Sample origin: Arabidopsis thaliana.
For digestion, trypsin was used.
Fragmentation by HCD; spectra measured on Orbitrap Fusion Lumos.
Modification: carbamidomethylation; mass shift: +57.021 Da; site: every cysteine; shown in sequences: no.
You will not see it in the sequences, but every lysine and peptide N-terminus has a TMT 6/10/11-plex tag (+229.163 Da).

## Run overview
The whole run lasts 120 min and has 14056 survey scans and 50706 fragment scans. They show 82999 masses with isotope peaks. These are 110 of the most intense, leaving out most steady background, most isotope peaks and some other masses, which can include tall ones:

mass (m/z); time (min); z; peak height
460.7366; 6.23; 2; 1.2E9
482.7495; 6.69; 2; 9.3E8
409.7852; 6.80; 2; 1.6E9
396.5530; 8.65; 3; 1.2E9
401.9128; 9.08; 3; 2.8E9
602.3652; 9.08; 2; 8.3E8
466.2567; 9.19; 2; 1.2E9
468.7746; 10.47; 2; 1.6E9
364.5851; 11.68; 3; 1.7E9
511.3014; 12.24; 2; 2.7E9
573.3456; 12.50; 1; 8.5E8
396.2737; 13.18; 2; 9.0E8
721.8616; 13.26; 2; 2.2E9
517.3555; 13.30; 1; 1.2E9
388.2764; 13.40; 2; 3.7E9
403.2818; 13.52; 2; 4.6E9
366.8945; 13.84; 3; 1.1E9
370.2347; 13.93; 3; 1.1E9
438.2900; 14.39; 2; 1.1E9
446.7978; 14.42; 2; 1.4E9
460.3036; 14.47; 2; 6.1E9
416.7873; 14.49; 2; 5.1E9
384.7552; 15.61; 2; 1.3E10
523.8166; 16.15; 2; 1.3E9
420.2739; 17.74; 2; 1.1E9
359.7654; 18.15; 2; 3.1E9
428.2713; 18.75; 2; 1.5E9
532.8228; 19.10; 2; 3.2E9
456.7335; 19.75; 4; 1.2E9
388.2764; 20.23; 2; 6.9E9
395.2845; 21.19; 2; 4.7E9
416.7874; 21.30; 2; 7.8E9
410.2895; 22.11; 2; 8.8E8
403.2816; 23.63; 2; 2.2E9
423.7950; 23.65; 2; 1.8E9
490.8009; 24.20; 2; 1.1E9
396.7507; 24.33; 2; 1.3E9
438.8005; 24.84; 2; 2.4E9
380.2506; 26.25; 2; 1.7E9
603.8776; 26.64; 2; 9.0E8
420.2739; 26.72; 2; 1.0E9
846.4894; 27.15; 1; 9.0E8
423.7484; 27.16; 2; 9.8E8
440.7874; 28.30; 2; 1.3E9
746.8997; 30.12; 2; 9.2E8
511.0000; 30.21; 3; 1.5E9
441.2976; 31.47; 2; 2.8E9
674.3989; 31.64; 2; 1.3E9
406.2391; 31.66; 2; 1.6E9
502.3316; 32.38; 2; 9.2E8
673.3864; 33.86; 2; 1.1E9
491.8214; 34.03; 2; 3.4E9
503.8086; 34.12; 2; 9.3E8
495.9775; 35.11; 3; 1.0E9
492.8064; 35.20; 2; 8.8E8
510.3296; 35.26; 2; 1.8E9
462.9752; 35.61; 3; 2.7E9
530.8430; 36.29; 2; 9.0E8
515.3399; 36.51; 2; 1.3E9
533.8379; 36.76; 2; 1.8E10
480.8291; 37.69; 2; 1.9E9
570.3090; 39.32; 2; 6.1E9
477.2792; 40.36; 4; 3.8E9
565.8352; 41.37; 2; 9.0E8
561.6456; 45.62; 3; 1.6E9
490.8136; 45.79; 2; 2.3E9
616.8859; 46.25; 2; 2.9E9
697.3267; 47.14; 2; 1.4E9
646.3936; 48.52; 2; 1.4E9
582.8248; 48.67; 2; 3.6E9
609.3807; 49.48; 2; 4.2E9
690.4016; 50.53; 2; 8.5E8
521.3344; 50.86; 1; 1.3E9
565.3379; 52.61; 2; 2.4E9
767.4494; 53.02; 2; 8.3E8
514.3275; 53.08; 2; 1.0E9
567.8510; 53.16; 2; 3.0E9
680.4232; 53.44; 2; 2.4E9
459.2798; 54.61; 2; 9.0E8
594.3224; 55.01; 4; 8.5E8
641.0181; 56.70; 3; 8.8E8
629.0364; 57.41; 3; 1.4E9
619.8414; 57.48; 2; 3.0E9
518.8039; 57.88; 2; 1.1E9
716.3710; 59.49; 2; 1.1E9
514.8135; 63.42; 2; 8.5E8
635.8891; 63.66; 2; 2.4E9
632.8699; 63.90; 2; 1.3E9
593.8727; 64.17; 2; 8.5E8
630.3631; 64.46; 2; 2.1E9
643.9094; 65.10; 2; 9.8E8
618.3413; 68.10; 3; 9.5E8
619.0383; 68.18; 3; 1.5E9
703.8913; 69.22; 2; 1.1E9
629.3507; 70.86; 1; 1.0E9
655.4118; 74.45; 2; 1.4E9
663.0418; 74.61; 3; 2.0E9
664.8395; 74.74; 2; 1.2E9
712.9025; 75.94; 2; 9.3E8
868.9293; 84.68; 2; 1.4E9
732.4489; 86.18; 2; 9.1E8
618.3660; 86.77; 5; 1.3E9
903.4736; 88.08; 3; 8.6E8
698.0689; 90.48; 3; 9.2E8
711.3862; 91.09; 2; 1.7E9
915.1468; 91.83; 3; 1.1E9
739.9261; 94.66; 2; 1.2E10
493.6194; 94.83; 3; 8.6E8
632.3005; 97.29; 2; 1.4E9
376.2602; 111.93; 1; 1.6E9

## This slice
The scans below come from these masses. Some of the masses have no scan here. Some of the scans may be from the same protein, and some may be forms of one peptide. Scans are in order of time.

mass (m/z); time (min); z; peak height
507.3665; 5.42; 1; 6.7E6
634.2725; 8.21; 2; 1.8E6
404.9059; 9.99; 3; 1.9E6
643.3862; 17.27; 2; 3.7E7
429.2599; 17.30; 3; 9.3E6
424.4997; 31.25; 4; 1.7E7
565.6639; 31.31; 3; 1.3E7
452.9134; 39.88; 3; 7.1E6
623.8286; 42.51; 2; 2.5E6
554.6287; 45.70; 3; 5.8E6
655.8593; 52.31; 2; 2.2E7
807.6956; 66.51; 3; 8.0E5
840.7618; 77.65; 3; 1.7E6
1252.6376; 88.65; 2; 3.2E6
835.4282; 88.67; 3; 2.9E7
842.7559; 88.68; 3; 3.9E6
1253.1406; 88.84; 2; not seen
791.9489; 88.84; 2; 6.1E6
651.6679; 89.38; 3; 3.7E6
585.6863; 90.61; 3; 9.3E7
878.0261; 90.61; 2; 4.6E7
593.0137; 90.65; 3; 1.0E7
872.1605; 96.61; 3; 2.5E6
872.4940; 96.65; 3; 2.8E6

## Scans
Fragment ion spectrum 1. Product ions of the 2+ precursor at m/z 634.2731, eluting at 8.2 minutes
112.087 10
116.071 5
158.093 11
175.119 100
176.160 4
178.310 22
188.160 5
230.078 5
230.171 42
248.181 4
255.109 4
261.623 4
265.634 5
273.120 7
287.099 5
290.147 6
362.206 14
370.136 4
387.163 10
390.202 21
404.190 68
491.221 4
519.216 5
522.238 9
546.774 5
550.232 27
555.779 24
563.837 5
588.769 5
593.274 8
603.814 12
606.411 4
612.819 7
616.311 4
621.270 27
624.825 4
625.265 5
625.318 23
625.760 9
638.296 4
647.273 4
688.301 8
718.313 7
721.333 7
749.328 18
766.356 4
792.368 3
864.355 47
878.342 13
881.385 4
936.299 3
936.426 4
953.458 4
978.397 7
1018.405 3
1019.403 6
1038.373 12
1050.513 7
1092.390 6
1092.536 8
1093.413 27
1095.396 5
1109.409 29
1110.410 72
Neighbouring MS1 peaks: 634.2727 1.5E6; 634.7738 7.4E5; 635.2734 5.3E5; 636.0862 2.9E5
Labelled peaks: 175.119 (y1), 290.147 (y2), 404.190 (y3), 519.216 (y4), 647.273 (y5), 718.313 (y6), 878.342 (y7), 390.202 (b1), 550.232 (b2), 621.270 (b3), 749.328 (b4), 864.355 (b5), 978.397 (b6), 158.093 (y1-NH3), 273.120 (y2-NH3), 387.163 (y3-NH3), 362.206 (a1), 522.238 (a2), 593.274 (a3), 721.333 (a4), 625.265 (parent-H2O++), 625.760 (parent-NH3++), 230.078 (internal DN), 112.087 (imm(R-NH3)), 230.171 (cleaved tag)
Top candidate: CCAQDNDR [almost certain, 99%]

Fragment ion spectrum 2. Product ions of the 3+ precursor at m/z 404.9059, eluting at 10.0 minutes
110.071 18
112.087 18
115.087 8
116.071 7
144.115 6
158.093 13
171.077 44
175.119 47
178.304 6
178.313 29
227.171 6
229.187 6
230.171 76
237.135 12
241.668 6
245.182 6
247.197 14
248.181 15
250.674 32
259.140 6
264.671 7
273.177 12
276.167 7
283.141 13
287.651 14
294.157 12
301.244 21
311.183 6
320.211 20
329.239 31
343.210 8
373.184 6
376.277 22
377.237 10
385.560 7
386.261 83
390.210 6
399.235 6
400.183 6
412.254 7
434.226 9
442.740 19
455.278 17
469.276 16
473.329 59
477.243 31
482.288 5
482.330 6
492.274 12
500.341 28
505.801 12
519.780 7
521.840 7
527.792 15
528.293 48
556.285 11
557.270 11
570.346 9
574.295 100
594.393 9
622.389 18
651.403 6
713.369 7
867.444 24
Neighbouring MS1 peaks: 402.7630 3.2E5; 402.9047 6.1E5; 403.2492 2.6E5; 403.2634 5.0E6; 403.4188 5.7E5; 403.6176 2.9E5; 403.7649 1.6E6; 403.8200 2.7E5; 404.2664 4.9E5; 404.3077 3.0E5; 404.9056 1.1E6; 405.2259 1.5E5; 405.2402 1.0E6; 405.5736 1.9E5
Labelled peaks: 175.119 (y1), 276.167 (y2), 390.210 (y3), 477.243 (y4), 574.295 (y5), 287.651 (y5++), 442.740 (y8++), 329.239 (b1), 386.261 (b2), 320.211 (b4++), 412.254 (b6++), 469.276 (b7++), 158.093 (y1-NH3), 259.140 (y2-NH3), 373.184 (y3-NH3), 556.285 (y5-H2O), 557.270 (y5-NH3), 713.369 (y6-NH3), 867.444 (y8-NH3), 434.226 (y8-NH3++), 622.389 (b4-NH3), 301.244 (a1), 311.183 (internal GPR), 400.183 (internal PSNT), 112.087 (imm(R-NH3)), 230.171 (cleaved tag)
Top candidate: VGPRPSNTR [almost certain, 99%]

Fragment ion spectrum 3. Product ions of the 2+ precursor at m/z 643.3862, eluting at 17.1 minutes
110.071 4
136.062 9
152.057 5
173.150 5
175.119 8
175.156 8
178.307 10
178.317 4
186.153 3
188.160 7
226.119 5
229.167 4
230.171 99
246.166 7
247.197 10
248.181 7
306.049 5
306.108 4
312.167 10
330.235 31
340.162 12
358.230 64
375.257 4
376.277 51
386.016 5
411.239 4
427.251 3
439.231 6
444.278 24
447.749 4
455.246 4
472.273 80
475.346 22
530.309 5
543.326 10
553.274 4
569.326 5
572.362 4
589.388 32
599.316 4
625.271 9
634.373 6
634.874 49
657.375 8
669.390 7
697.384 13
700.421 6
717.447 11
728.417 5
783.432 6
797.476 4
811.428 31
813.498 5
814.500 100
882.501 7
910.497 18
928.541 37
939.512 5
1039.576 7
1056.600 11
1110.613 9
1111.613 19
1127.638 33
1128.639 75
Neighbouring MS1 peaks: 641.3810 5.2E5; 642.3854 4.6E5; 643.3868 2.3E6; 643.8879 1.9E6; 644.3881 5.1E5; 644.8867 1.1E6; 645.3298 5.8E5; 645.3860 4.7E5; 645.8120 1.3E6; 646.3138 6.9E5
Labelled peaks: 376.277 (y1), 475.346 (y2), 589.388 (y3), 717.447 (y4), 814.500 (y5), 928.541 (y6), 358.230 (b1), 472.273 (b2), 569.326 (b3), 697.384 (b4), 811.428 (b5), 910.497 (b6), 572.362 (y3-NH3), 700.421 (y4-NH3), 797.476 (y5-NH3), 455.246 (b2-NH3), 330.235 (a1), 444.278 (a2), 669.390 (a4), 783.432 (a5), 882.501 (a6), 634.874 (parent-NH3++), 226.119 (internal PQ), 340.162 (internal NPQ), 439.231 (internal PQNV), 230.171 (cleaved tag)
Top candidate: QNPQNVK [almost certain, 99%]

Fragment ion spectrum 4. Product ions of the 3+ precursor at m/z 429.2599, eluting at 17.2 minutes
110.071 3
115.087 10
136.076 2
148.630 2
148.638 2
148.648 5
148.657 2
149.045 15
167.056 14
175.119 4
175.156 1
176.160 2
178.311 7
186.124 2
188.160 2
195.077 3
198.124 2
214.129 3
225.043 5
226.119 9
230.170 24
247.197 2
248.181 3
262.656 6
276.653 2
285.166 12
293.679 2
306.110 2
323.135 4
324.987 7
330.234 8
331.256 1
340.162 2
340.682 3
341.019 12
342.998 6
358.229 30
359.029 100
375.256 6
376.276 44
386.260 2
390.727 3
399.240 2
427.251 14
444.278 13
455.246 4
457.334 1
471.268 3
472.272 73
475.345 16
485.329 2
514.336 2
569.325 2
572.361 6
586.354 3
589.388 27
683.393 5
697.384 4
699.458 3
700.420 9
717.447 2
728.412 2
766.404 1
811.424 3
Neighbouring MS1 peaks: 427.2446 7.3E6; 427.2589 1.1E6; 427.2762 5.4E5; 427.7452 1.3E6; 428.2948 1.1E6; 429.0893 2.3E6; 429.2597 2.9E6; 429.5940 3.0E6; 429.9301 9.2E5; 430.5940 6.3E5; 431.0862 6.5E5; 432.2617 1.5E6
Same neutral mass as scan 3, in a different charge state and at about the same time. Shared peaks include scan 3's b2, b3, b4, b5, y1, y2, y3 and y4.
Labelled peaks: 376.276 (y1), 475.345 (y2), 589.388 (y3), 717.447 (y4), 358.229 (b1), 472.272 (b2), 569.325 (b3), 697.384 (b4), 811.424 (b5), 457.334 (y2-H2O), 572.361 (y3-NH3), 700.420 (y4-NH3), 399.240 (y5-NH3++), 455.246 (b2-NH3), 330.234 (a1), 444.278 (a2), 198.124 (internal PQ-CO), 226.119 (internal PQ), 340.162 (internal NPQ), 230.170 (cleaved tag)
Top candidate: QNPQNVK [almost certain, 99%]

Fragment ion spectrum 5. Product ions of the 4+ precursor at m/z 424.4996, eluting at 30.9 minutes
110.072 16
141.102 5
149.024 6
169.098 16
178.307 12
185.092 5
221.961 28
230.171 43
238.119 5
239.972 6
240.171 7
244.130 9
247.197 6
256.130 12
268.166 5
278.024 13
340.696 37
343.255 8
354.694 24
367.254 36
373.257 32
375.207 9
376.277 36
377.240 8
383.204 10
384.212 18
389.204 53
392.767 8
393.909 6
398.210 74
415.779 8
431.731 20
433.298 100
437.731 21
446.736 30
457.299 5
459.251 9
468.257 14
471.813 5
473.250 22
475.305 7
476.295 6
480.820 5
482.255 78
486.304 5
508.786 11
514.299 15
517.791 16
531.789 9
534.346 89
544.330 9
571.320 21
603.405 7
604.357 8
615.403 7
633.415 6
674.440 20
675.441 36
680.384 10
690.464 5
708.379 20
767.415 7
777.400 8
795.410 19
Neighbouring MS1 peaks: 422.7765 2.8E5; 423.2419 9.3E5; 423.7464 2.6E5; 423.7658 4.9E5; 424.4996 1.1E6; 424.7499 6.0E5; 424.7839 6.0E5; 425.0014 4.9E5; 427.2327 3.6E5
Labelled peaks: 376.277 (y1), 433.298 (y2), 534.346 (y3), 633.415 (y4), 377.240 (b1), 514.299 (b2), 571.320 (b3), 708.379 (b4), 354.694 (b4++), 795.410 (b5), 398.210 (b5++), 446.736 (b6++), 482.255 (b7++), 531.789 (b8++), 615.403 (y4-H2O), 777.400 (b5-H2O), 389.204 (b5-H2O++), 437.731 (b6-H2O++), 473.250 (b7-H2O++), 486.304 (a2), 680.384 (a4), 767.415 (a5), 141.102 (internal PA-CO), 169.098 (internal PA), 185.092 (internal SP), 238.119 (internal SPA-H2O), 256.130 (internal SPA), 268.166 (internal PAV), 110.072 (imm(H)), 230.171 (cleaved tag)
Top candidate: FHGHSPAVVTGK [almost certain, 99%]

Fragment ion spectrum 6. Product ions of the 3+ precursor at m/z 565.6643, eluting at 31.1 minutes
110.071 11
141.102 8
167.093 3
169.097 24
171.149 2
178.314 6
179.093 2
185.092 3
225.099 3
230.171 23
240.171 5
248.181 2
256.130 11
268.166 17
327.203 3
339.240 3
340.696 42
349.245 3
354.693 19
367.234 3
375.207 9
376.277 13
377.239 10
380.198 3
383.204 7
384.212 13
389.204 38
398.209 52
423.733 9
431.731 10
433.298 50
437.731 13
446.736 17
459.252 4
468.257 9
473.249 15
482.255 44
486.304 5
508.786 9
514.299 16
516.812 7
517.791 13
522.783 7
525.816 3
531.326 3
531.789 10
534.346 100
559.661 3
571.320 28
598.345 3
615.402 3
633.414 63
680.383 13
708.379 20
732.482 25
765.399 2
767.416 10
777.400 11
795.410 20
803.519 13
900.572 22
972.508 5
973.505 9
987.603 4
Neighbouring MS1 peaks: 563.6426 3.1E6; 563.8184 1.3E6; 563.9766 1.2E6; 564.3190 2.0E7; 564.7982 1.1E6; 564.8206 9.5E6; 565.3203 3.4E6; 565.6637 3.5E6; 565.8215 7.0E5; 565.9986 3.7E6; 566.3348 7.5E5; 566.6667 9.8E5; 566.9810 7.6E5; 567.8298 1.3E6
Same neutral mass as scan 5, in a different charge state and at about the same time. Shared peaks include that scan's b5++, b6++, b7++, b8++, y1, y2, y3 and y4.
Labelled peaks: 376.277 (y1), 433.298 (y2), 534.346 (y3), 633.414 (y4), 732.482 (y5), 803.519 (y6), 900.572 (y7), 987.603 (y8), 377.239 (b1), 514.299 (b2), 571.320 (b3), 708.379 (b4), 354.693 (b4++), 795.410 (b5), 398.209 (b5++), 446.736 (b6++), 482.255 (b7++), 531.789 (b8++), 615.402 (y4-H2O), 777.400 (b5-H2O), 389.204 (b5-H2O++), 437.731 (b6-H2O++), 473.249 (b7-H2O++), 522.783 (b8-H2O++), 349.245 (a1), 486.304 (a2), 680.383 (a4), 767.416 (a5), 559.661 (parent-H2O+++), 141.102 (internal PA-CO), 169.097 (internal PA), 185.092 (internal SP), 225.099 (internal HS), 256.130 (internal SPA), 268.166 (internal PAV), 367.234 (internal PAVV), 110.071 (imm(H)), 230.171 (cleaved tag)
Top candidate: FHGHSPAVVTGK [almost certain, 99%]

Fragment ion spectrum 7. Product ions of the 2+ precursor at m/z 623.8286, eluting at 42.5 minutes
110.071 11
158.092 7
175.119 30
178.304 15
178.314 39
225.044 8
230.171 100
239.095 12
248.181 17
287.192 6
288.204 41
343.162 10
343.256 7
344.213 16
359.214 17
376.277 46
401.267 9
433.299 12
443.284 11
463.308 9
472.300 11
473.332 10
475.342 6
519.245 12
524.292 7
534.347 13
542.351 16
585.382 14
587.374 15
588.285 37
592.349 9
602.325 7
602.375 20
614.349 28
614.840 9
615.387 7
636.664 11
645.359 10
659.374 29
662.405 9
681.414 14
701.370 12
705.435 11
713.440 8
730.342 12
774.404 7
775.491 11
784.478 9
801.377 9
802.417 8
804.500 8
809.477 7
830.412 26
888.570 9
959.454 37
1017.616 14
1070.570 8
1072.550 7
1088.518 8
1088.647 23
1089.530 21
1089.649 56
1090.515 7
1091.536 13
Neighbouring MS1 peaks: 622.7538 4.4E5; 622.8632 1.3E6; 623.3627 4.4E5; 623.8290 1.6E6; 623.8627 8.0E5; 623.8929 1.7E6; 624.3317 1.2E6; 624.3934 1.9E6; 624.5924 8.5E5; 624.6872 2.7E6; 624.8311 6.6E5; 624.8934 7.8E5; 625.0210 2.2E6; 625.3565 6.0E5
Labelled peaks: 175.119 (y1), 288.204 (y2), 659.374 (y5), 774.404 (y6), 344.213 (b1), 588.285 (b3), 701.370 (b4), 830.412 (b5), 959.454 (b6), 158.092 (y1-NH3), 802.417 (a5), 230.171 (cleaved tag)
Top candidate: NEDLEELR [almost certain, 99%]

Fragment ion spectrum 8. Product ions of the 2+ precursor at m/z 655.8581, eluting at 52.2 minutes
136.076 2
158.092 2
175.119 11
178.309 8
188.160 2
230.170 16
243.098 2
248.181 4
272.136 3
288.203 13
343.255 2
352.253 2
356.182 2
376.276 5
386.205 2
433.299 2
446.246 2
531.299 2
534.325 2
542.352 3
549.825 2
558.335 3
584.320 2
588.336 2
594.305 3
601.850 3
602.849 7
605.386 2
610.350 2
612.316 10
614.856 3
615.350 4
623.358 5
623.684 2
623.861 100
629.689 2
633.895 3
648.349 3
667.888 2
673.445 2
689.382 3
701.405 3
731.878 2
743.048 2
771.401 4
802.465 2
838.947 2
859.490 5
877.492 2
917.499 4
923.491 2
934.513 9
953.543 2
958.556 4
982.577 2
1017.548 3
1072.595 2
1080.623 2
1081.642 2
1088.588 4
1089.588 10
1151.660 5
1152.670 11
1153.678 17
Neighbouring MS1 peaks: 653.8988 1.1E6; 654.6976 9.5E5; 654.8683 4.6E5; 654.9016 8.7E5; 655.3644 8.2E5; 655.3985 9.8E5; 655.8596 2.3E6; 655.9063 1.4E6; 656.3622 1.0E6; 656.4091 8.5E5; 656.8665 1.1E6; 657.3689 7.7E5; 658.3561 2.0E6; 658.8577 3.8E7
Labelled peaks: 175.119 (y1), 558.335 (y5), 877.492 (y8), 934.513 (y9), 923.491 (b7), 158.092 (y1-NH3), 272.136 (y2-NH3), 859.490 (y8-H2O), 917.499 (y9-NH3), 588.336 (b4-CH4SO), 689.382 (b5-CH4SO), 802.465 (b6-CH4SO), 958.556 (b8-CH4SO), 1072.595 (b9-CH4SO), 623.861 (parent-CH4SO++), 230.170 (cleaved tag)
Top candidate: M(ox)GAFTLGVNR [highly likely, 90%]

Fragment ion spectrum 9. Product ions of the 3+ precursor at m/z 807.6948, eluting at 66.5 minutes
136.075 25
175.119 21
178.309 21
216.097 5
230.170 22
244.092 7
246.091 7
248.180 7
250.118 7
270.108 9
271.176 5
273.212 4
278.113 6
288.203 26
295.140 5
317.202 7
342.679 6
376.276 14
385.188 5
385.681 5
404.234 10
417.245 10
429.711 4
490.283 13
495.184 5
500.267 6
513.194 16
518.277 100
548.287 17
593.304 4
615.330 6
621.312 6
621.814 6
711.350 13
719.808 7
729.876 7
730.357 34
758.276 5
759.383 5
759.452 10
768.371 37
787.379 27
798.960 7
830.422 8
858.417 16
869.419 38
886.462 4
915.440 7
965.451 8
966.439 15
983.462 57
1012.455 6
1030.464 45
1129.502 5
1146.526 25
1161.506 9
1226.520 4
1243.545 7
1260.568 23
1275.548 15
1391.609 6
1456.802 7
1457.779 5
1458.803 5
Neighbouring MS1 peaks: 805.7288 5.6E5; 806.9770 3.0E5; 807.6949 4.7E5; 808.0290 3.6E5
Labelled peaks: 175.119 (y1), 288.203 (y2), 417.245 (y3), 548.287 (y4), 711.350 (y5), 768.371 (y6), 869.419 (y7), 983.462 (y8), 1146.526 (y9), 1260.568 (y10), 1391.609 (y11), 317.202 (b1), 404.234 (b2), 518.277 (b3), 615.330 (b4), 730.357 (b5), 787.379 (b6), 858.417 (b7), 915.440 (b8), 1030.464 (b9), 1161.506 (b10), 1275.548 (b11), 271.176 (y2-NH3), 965.451 (y8-H2O), 966.439 (y8-NH3), 1129.502 (y9-NH3), 1243.545 (y10-NH3), 500.267 (b3-H2O), 1012.455 (b9-H2O), 490.283 (a3), 759.383 (a6), 830.422 (a7), 216.097 (internal NT), 244.092 (internal N(deam)GA), 246.091 (internal MN), 250.118 (internal NY-CO), 270.108 (internal PN(deam)G), 278.113 (internal NY), 513.194 (internal PN(deam)GAGD), 136.075 (imm(Y)), 230.170 (cleaved tag)
Top candidate: SSNPN(deam)GAGDMNYNTGYMELR [almost certain, 99%]

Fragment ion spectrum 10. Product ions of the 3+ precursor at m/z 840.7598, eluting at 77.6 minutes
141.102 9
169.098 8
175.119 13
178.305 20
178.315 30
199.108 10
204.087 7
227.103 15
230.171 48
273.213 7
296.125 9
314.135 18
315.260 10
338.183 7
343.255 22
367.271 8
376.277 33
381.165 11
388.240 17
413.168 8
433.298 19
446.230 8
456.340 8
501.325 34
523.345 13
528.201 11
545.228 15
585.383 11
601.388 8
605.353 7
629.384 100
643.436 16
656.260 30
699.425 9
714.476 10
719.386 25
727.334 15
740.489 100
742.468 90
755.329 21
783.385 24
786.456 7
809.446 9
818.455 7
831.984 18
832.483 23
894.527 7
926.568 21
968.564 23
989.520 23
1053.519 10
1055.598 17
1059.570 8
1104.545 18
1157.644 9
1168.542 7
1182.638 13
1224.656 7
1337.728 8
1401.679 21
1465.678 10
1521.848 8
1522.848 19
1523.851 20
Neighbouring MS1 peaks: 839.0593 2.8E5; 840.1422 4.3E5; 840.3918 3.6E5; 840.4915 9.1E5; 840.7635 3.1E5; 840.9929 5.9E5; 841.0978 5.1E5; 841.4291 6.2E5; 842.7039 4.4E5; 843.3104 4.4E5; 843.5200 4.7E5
Labelled peaks: 175.119 (y1), 338.183 (y2), 783.385 (y6), 1053.519 (y9), 1168.542 (y10), 1465.678 (y13), 388.240 (b2), 501.325 (b3), 629.384 (b4), 742.468 (b5), 968.564 (b7), 1055.598 (b8), 719.386 (y6-CH4SO), 818.455 (y7-CH4SO), 989.520 (y9-CH4SO), 1104.545 (y10-CH4SO), 1401.679 (y13-CH4SO), 601.388 (a4), 714.476 (a5), 296.125 (internal PES-H2O), 314.135 (internal PES), 413.168 (internal PAED), 230.171 (cleaved tag)
Top candidate: SAIQLPESPAEDGNVGQM(ox)LYR [almost certain, 99%]
Probably co-isolated: LLENSSANVFK (2+), giving 376.277 (y1), 456.340 (b2), 523.345 (y2), 585.383 (b3), 699.425 (b4), 786.456 (b5), 894.527 (y6), 1157.644 (b9), 1337.728 (y10)

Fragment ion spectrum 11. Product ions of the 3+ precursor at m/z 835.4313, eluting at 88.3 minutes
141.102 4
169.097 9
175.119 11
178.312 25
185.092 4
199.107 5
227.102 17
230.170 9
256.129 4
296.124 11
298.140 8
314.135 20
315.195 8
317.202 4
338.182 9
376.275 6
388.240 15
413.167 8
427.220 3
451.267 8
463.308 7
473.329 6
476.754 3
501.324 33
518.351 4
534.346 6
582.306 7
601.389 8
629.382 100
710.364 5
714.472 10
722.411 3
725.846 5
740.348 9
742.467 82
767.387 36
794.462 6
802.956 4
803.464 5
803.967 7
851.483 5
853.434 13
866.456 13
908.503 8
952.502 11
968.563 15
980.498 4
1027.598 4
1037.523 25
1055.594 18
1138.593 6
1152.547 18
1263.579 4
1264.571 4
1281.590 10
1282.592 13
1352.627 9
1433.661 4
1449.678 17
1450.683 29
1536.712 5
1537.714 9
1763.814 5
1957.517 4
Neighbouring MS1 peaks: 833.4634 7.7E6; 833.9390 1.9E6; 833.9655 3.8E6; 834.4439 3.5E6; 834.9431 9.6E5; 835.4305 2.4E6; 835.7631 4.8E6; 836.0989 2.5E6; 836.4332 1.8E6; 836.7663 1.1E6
Against scan 10, the neutral mass is about 15.99 Da lighter. Recurring here: scan 10's b2, b3, b4, b5, b7, b8, y1 and y2. Shifted by that mass: that scan's y6 to 767.387, y9 to 1037.523, y10 to 1152.547, y13 to 1449.678.
Labelled peaks: 175.119 (y1), 338.182 (y2), 451.267 (y3), 582.306 (y4), 710.364 (y5), 767.387 (y6), 866.456 (y7), 980.498 (y8), 1037.523 (y9), 1152.547 (y10), 1281.590 (y11), 1352.627 (y12), 1449.678 (y13), 1536.712 (y14), 317.202 (b1), 388.240 (b2), 501.324 (b3), 629.382 (b4), 742.467 (b5), 968.563 (b7), 1055.594 (b8), 1263.579 (y11-H2O), 1264.571 (y11-NH3), 473.329 (a3), 601.389 (a4), 714.472 (a5), 1027.598 (a8), 141.102 (internal PA-CO), 169.097 (internal PA), 185.092 (internal SP), 199.107 (internal PE-CO), 227.102 (internal PE), 256.129 (internal SPA), 296.124 (internal PES-H2O), 298.140 (internal PAE), 314.135 (internal PES), 413.167 (internal PAED), 427.220 (internal LPES), 230.170 (cleaved tag), 1282.592 (y11 M+1), 1450.683 (y13 M+1)
Top candidate: SAIQLPESPAEDGNVGQMLYR [almost certain, 99%]

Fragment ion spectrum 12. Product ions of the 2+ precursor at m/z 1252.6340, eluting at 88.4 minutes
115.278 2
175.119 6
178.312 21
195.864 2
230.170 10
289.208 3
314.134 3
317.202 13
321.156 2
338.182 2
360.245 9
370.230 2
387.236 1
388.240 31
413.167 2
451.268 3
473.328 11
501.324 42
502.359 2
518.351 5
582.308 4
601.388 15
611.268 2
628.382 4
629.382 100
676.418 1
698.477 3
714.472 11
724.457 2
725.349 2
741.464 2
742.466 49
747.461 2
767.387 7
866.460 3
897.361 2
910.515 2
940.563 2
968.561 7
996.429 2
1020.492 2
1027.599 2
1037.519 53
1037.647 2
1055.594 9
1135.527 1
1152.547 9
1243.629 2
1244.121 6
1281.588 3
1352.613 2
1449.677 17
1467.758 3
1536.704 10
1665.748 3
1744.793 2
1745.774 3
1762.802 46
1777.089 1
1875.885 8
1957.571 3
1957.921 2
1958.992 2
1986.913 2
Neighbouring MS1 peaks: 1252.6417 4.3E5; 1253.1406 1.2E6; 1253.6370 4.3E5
The same neutral mass as scan 11, in a different charge state and at about the same time. The peaks in common include that scan's y4, y6, y7, y9, y10, y11, y13 and y14.
Labelled peaks: 175.119 (y1), 338.182 (y2), 451.268 (y3), 582.308 (y4), 767.387 (y6), 866.460 (y7), 1037.519 (y9), 1152.547 (y10), 1281.588 (y11), 1449.677 (y13), 725.349 (y13++), 1536.704 (y14), 1665.748 (y15), 1762.802 (y16), 1875.885 (y17), 317.202 (b1), 388.240 (b2), 501.324 (b3), 629.382 (b4), 742.466 (b5), 968.561 (b7), 1055.594 (b8), 1467.758 (b12), 321.156 (y2-NH3), 1020.492 (y9-NH3), 1135.527 (y10-NH3), 1744.793 (y16-H2O), 1745.774 (y16-NH3), 1986.913 (y18-NH3), 370.230 (b2-H2O), 724.457 (b5-H2O), 289.208 (a1), 360.245 (a2), 473.328 (a3), 601.388 (a4), 714.472 (a5), 940.563 (a7), 1027.599 (a8), 1243.629 (parent-H2O++), 1244.121 (parent-NH3++), 314.134 (internal PES), 413.167 (internal PAED), 611.268 (internal PESPAE), 230.170 (cleaved tag)
Top candidate: SAIQLPESPAEDGNVGQMLYR [almost certain, 99%]

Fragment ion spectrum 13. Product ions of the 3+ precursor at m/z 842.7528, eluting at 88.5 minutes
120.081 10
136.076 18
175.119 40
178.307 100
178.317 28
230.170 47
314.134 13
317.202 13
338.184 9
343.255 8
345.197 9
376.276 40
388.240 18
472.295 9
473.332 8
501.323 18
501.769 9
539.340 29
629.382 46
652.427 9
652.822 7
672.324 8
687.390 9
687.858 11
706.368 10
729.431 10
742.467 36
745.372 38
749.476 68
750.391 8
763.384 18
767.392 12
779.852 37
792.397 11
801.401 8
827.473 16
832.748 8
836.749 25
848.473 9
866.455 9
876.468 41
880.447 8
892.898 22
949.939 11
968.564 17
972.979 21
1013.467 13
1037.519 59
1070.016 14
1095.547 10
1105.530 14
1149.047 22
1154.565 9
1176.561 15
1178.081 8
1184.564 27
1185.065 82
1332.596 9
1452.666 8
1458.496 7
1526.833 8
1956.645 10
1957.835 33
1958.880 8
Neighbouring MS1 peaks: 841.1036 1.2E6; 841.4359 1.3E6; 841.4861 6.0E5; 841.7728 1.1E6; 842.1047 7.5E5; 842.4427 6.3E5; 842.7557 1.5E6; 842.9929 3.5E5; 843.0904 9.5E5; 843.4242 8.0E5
Relative to scan 11, the neutral mass is about 21.96 Da heavier. Recurring here: that scan's b4, b5, b7, y1, y2, y6, y7 and y9.
Labelled peaks: 175.119 (y1), 338.184 (y2), 767.392 (y6), 866.455 (y7), 1037.519 (y9), 779.852 (y14++), 892.898 (y16++), 1013.467 (y18++), 1070.016 (y19++), 1105.530 (y20++), 317.202 (b1), 388.240 (b2), 501.323 (b3), 629.382 (b4), 742.467 (b5), 968.564 (b7), 473.332 (a3), 836.749 (parent-H2O+++), 314.134 (internal PES), 136.076 (imm(Y)), 230.170 (cleaved tag)
Top candidate: SAIQLPESPAEDGNVGQMLYR and a sodium ion in place of a proton (+21.982 Da), position not fixed by the fragments [highly likely, 90%]

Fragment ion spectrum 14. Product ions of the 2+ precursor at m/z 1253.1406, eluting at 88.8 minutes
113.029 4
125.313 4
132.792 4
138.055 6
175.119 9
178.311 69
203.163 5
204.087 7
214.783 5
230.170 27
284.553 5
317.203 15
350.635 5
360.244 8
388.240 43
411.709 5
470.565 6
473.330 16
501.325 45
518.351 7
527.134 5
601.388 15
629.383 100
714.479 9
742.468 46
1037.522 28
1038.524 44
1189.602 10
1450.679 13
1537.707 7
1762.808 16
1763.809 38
Labelled peaks: 175.119 (y1), 1037.522 (y9), 1762.808 (y16), 317.203 (b1), 388.240 (b2), 501.325 (b3), 629.383 (b4), 742.468 (b5), 360.244 (a2), 473.330 (a3), 601.388 (a4), 230.170 (cleaved tag), 1038.524 (y9 M+1), 1763.809 (y16 M+1)
Top candidate: SAIQLPESPAEDGNVGQMLYR as its M+1 isotope [highly likely, 90%]

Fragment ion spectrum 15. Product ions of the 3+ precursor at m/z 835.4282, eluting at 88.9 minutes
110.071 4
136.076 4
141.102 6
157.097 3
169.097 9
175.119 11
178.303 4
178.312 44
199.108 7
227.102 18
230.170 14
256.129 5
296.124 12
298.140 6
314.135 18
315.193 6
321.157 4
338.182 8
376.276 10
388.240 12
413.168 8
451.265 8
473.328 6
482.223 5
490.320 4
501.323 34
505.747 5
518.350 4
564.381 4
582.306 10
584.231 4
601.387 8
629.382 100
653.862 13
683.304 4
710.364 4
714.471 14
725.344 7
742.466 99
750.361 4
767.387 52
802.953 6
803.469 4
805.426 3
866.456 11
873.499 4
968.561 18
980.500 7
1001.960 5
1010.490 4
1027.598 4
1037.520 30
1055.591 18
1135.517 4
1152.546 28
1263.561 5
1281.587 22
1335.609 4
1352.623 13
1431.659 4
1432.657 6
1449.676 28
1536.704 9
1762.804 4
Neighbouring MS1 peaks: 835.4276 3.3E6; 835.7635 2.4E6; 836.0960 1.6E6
Same precursor as scan 11. Recurring here: scan 11's y7, y8, y9, y10, y11, y12, y13 and y14.
Labelled peaks: 175.119 (y1), 338.182 (y2), 451.265 (y3), 582.306 (y4), 710.364 (y5), 767.387 (y6), 866.456 (y7), 980.500 (y8), 1037.520 (y9), 1152.546 (y10), 1281.587 (y11), 1352.623 (y12), 1449.676 (y13), 725.344 (y13++), 1536.704 (y14), 1762.804 (y16), 388.240 (b2), 501.323 (b3), 629.382 (b4), 742.466 (b5), 968.561 (b7), 1055.591 (b8), 321.157 (y2-NH3), 750.361 (y6-NH3), 1135.517 (y10-NH3), 1335.609 (y12-NH3), 1431.659 (y13-H2O), 1432.657 (y13-NH3), 473.328 (a3), 601.387 (a4), 714.471 (a5), 1027.598 (a8), 141.102 (internal PA-CO), 157.097 (internal VG), 169.097 (internal PA), 199.108 (internal PE-CO), 227.102 (internal PE), 256.129 (internal SPA), 296.124 (internal PES-H2O), 298.140 (internal PAE), 314.135 (internal PES), 413.168 (internal PAED), 482.223 (internal PESPA), 584.231 (internal PAEDGN), 136.076 (imm(Y)), 230.170 (cleaved tag)
Top candidate: SAIQLPESPAEDGNVGQMLYR [almost certain, 99%]

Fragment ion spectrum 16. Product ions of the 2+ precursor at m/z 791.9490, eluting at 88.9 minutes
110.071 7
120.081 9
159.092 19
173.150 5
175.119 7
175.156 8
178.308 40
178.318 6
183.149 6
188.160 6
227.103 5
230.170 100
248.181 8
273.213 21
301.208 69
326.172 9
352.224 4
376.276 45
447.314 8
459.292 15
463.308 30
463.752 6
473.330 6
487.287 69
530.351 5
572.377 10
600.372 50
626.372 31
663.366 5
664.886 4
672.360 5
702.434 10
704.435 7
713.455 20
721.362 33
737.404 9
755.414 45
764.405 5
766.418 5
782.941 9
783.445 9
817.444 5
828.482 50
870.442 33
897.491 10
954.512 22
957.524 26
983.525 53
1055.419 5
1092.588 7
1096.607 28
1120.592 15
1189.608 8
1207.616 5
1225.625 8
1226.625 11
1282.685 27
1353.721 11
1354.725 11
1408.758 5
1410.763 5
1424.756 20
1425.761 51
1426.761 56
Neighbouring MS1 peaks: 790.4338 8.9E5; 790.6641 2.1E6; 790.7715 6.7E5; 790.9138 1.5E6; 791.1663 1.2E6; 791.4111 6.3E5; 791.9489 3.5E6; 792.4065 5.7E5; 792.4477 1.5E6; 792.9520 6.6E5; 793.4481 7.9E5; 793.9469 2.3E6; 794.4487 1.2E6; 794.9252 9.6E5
Labelled peaks: 376.276 (y1), 463.308 (y2), 626.372 (y3), 755.414 (y4), 870.442 (y5), 983.525 (y6), 1096.607 (y7), 1282.685 (y8), 301.208 (b1), 487.287 (b2), 600.372 (b3), 713.455 (b4), 828.482 (b5), 957.524 (b6), 1120.592 (b7), 1207.616 (b8), 737.404 (y4-H2O), 1189.608 (b8-H2O), 273.213 (a1), 459.292 (a2), 572.377 (a3), 1092.588 (a7), 782.941 (parent-H2O++), 159.092 (imm(W)), 230.170 (cleaved tag), 783.445 (parent-H2O++ M+1)
Top candidate: AWILDEYSK [almost certain, 99%]

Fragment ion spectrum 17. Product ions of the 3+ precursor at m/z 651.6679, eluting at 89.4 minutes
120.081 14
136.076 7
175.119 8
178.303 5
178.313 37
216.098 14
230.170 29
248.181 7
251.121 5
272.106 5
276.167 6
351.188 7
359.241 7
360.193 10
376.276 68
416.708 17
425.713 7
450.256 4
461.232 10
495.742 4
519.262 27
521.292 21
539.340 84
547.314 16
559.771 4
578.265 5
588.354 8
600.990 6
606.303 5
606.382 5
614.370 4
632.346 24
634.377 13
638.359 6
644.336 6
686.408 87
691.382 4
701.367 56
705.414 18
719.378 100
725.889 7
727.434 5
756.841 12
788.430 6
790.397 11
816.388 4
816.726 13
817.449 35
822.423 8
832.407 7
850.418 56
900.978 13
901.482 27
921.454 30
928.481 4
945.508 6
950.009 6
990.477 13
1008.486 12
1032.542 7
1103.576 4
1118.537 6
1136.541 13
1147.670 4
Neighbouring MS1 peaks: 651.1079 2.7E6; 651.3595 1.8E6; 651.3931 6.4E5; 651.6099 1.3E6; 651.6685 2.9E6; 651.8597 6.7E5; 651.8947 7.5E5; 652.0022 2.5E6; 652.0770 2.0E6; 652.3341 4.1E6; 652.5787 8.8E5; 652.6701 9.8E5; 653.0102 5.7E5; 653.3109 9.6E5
Labelled peaks: 376.276 (y1), 539.340 (y2), 686.408 (y3), 817.449 (y4), 945.508 (y5), 1032.542 (y6), 1103.576 (y7), 519.262 (b3), 632.346 (b4), 719.378 (b5), 850.418 (b6), 921.454 (b7), 1008.486 (b8), 1136.541 (b9), 928.481 (y5-NH3), 701.367 (b5-H2O), 832.407 (b6-H2O), 990.477 (b8-H2O), 1118.537 (b9-H2O), 691.382 (a5), 822.423 (a6), 216.098 (internal SQ), 120.081 (imm(F)), 136.076 (imm(Y)), 230.170 (cleaved tag)
Top candidate: SSDLSMASQMFYK [almost certain, 99%]

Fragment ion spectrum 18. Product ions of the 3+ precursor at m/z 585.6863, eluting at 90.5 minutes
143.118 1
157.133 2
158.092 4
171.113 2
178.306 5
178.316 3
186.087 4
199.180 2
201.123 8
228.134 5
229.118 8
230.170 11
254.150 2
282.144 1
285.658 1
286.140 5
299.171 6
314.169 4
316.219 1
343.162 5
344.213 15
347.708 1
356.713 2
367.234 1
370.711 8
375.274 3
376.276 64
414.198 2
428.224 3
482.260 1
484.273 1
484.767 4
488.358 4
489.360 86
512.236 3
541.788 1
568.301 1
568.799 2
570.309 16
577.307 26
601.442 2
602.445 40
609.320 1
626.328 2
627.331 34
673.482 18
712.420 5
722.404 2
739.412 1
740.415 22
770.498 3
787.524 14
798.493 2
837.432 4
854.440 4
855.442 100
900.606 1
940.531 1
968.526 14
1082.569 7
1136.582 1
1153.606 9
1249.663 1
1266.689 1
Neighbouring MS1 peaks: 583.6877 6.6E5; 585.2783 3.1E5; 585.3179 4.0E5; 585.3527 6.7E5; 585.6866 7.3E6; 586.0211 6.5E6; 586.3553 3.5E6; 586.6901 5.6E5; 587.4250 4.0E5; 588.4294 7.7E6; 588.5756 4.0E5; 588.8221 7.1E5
Labelled peaks: 376.276 (y1), 489.360 (y2), 602.445 (y3), 673.482 (y4), 787.524 (y5), 900.606 (y6), 344.213 (b1), 570.309 (b3), 627.331 (b4), 740.415 (b5), 855.442 (b6), 968.526 (b7), 1082.569 (b8), 1153.606 (b9), 1266.689 (b10), 770.498 (y5-NH3), 609.320 (b4-H2O), 722.404 (b5-H2O), 837.432 (b6-H2O), 1136.582 (b9-NH3), 1249.663 (b10-NH3), 316.219 (a1), 712.420 (a5), 940.531 (a7), 143.118 (internal GI-CO), 158.092 (internal NA-CO), 171.113 (internal GI), 186.087 (internal NA), 201.123 (internal ID-CO), 228.134 (internal IN), 229.118 (internal ID), 286.140 (internal GID), 299.171 (internal INA), 343.162 (internal DIN), 414.198 (internal DINA), 512.236 (internal PEGID), 230.170 (cleaved tag)
Top candidate: NPEGIDINALIK [almost certain, 99%]

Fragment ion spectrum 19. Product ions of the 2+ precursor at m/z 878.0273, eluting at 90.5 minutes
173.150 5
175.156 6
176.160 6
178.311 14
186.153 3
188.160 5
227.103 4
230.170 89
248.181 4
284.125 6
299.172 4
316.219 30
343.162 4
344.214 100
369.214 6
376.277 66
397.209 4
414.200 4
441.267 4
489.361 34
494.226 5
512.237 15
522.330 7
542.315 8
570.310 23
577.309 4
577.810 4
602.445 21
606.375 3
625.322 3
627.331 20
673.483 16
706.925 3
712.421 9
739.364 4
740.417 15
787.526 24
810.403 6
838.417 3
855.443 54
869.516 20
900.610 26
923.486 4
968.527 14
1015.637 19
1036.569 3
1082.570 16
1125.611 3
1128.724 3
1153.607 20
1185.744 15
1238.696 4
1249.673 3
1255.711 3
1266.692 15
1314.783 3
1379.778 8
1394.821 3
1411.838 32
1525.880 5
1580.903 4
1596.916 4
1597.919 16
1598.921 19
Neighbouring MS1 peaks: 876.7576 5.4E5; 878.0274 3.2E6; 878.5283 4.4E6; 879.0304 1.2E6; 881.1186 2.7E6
Same neutral mass as scan 18, at another charge and at about the same time. Shared peaks include that scan's b9, b10, y1, y2, y3, y4, y5 and y6.
Labelled peaks: 376.277 (y1), 489.361 (y2), 602.445 (y3), 673.483 (y4), 787.526 (y5), 900.610 (y6), 1015.637 (y7), 1128.724 (y8), 1185.744 (y9), 1314.783 (y10), 1411.838 (y11), 344.214 (b1), 441.267 (b2), 570.310 (b3), 627.331 (b4), 740.417 (b5), 855.443 (b6), 968.527 (b7), 1082.570 (b8), 1153.607 (b9), 1266.692 (b10), 1379.778 (b11), 1394.821 (y11-NH3), 838.417 (b6-NH3), 1249.673 (b10-NH3), 316.219 (a1), 542.315 (a3), 712.421 (a5), 1125.611 (a9), 1238.696 (a10), 869.516 (parent-NH3++), 227.103 (internal PE), 284.125 (internal PEG), 299.172 (internal INA), 343.162 (internal DIN), 397.209 (internal PEGI), 414.200 (internal DINA), 512.237 (internal PEGID), 625.322 (internal PEGIDI), 230.170 (cleaved tag)
Top candidate: NPEGIDINALIK [almost certain, 99%]

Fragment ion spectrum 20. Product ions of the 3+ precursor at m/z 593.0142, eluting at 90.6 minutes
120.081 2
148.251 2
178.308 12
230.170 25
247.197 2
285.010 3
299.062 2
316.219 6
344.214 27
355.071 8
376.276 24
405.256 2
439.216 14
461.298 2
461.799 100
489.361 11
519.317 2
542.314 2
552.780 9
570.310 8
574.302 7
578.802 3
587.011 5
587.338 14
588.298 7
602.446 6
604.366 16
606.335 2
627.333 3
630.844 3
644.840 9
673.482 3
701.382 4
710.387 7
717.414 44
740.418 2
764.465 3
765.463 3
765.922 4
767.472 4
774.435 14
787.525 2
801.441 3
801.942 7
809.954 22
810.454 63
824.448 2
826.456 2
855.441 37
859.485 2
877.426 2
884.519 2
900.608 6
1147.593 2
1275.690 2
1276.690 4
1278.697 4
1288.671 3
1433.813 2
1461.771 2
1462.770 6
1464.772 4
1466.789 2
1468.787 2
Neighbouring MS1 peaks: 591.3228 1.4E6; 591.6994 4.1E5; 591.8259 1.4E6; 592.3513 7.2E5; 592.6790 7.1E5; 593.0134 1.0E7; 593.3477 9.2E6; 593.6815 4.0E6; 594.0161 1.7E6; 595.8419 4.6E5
Against scan 19, the neutral mass is about 21.98 Da heavier. Recurring here: scan 19's b4, b5, y1, y2, y3, y4, y5 and y6. Moved by the same mass: scan 19's b6 to 877.426, b10 to 1288.671, y11 to 1433.813.
Labelled peaks: 376.276 (y1), 489.361 (y2), 602.446 (y3), 673.482 (y4), 787.525 (y5), 900.608 (y6), 519.317 (y7++), 604.366 (y9++), 1433.813 (y11), 717.414 (y11++), 344.214 (b1), 570.310 (b3), 627.333 (b4), 740.418 (b5), 877.426 (b6), 1288.671 (b10), 316.219 (a1), 542.314 (a3), 587.011 (parent-H2O+++), 587.338 (parent-NH3+++), 230.170 (cleaved tag)
Top candidate: NPEGIDINALIK, carrying a sodium ion in place of a proton (+21.982 Da) at an undetermined site [highly likely, 90%]

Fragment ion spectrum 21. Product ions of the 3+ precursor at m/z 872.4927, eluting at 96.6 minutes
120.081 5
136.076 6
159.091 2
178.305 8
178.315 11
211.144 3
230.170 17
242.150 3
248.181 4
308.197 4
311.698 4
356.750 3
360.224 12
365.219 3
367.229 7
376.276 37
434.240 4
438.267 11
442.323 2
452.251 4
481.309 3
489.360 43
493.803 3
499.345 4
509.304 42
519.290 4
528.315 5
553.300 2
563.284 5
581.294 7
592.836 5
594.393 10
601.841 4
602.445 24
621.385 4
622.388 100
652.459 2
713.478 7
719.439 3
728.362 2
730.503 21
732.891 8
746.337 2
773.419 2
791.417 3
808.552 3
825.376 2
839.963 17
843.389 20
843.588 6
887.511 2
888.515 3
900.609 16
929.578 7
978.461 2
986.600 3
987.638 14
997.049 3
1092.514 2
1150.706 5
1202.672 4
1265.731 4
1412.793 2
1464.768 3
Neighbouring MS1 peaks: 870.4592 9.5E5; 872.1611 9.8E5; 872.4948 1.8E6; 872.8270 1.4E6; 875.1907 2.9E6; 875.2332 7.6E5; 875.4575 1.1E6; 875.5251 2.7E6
Labelled peaks: 376.276 (y1), 489.360 (y2), 602.445 (y3), 730.503 (y4), 843.588 (y5), 900.609 (y6), 987.638 (y7), 1150.706 (y8), 1265.731 (y9), 1412.793 (y10), 997.049 (y16++), 367.229 (b1), 438.267 (b2), 509.304 (b3), 622.388 (b4), 311.698 (b4++), 719.439 (b5), 360.224 (b5++), 929.578 (b7), 986.600 (b8), 493.803 (b8++), 1202.672 (b10), 601.841 (b10++), 1464.768 (b12), 732.891 (b12++), 713.478 (y4-NH3), 528.315 (b9-H2O++), 592.836 (b10-H2O++), 481.309 (a3), 594.393 (a4), 211.144 (internal LP), 242.150 (internal LQ), 308.197 (internal LPP), 365.219 (internal PPLG), 452.251 (internal PPLGS), 581.294 (internal PPLGSE), 120.081 (imm(F)), 136.076 (imm(Y)), 230.170 (cleaved tag)
Top candidate: HAALPPLGSEFDYSGLQIIK as its M+1 isotope [almost certain, 99%]

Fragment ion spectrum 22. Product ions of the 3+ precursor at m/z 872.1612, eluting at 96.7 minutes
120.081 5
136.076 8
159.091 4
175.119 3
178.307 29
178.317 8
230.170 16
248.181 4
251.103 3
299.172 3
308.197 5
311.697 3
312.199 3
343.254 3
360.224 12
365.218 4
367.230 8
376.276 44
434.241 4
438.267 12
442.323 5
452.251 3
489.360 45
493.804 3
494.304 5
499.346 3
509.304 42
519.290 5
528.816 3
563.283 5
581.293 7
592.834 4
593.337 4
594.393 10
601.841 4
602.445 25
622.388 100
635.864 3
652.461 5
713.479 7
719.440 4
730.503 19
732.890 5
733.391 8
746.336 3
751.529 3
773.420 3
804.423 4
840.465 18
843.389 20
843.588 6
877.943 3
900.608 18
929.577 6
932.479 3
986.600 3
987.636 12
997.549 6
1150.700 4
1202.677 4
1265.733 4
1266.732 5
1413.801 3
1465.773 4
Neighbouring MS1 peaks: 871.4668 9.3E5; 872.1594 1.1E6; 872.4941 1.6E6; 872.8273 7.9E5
Labelled peaks: 376.276 (y1), 489.360 (y2), 602.445 (y3), 730.503 (y4), 843.588 (y5), 900.608 (y6), 987.636 (y7), 1150.700 (y8), 1265.733 (y9), 367.230 (b1), 438.267 (b2), 509.304 (b3), 622.388 (b4), 311.697 (b4++), 719.440 (b5), 360.224 (b5++), 929.577 (b7), 986.600 (b8), 493.804 (b8++), 1202.677 (b10), 601.841 (b10++), 732.890 (b12++), 713.479 (y4-NH3), 592.834 (b10-H2O++), 594.393 (a4), 251.103 (internal YS), 299.172 (internal GLQ), 308.197 (internal LPP), 365.218 (internal PPLG), 452.251 (internal PPLGS), 581.293 (internal PPLGSE), 120.081 (imm(F)), 136.076 (imm(Y)), 230.170 (cleaved tag), 593.337 (b10-H2O++ M+1), 733.391 (b12++ M+1), 1266.732 (y9 M+1)
Top candidate: HAALPPLGSEFDYSGLQIIK [almost certain, 99%]

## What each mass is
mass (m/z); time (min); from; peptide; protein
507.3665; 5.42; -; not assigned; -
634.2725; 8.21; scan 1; CCAQDNDR; 2-oxoglutarate (2OG) and Fe(II)-dependent oxygenase superfamily protein (A0A5S9YC64)
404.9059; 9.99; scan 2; VGPRPSNTR; 2-oxoglutarate (2OG) and Fe(II)-dependent oxygenase superfamily protein (A0A5S9YC64)
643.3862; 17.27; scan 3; QNPQNVK; hypothetical protein (A0A178W824)
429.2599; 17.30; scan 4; QNPQNVK; hypothetical protein (A0A178W824)
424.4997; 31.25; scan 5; FHGHSPAVVTGK; GDH2 (or a close relative)
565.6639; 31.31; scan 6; FHGHSPAVVTGK; GDH2 (or a close relative)
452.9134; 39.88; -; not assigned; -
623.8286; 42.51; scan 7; NEDLEELR; RAF20
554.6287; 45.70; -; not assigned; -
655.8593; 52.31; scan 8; M(ox)GAFTLGVNR; GDH2 (or a close relative)
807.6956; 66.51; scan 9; SSNPN(deam)GAGDMNYNTGYMELR; RAF20
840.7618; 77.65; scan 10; SAIQLPESPAEDGNVGQM(ox)LYR; hypothetical protein (A0A178W824)
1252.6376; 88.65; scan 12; SAIQLPESPAEDGNVGQMLYR; hypothetical protein (A0A178W824)
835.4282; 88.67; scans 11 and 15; SAIQLPESPAEDGNVGQMLYR; hypothetical protein (A0A178W824)
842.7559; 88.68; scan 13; SAIQLPESPAEDGNVGQMLYR + a sodium ion in place of a proton (+21.982 Da) (site open); hypothetical protein (A0A178W824)
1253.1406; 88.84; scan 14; SAIQLPESPAEDGNVGQMLYR as its M+1 isotope; hypothetical protein (A0A178W824)
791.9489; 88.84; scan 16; AWILDEYSK; GDH2 (or a close relative)
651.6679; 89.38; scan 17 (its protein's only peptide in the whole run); SSDLSMASQMFYK; YKT61 (rests on one peptide)
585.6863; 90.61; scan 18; NPEGIDINALIK; GDH2
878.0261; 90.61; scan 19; NPEGIDINALIK; GDH2
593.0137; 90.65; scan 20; NPEGIDINALIK + a sodium ion in place of a proton (+21.982 Da) (site open); GDH2
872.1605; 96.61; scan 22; HAALPPLGSEFDYSGLQIIK; RAF20
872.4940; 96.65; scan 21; HAALPPLGSEFDYSGLQIIK as its M+1 isotope; RAF20

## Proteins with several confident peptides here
- Scans 1 and 2: 2 peptides of 2-oxoglutarate (2OG) and Fe(II)-dependent oxygenase superfamily protein (C24_LOCUS24868, A0A5S9YC64). These scans cover residues 47-54 and 129-137 of its 355 residues.
- Scans 3, 4, 10, 11, 12, 13, 14 and 15: 2 peptides of hypothetical protein (At1g52510, A0A178W824). These scans cover residues 74-94 and 347-353 of its 380 residues.
- Scans 5, 6, 8, 16, 18, 19 and 20: 4 peptides of Glutamate dehydrogenase 2 (GDH2, Q38946). These scans cover residues 151-171, 244-255 and 390-399 of its 411 residues. 3 of the peptides could also come from a close relative.
- Scans 7, 9, 21 and 22: 3 peptides of RAF-like serine/threonine-protein kinase 20 (RAF20, Q9SAJ2). These scans cover residues 77-96 and 941-968 of its 1248 residues.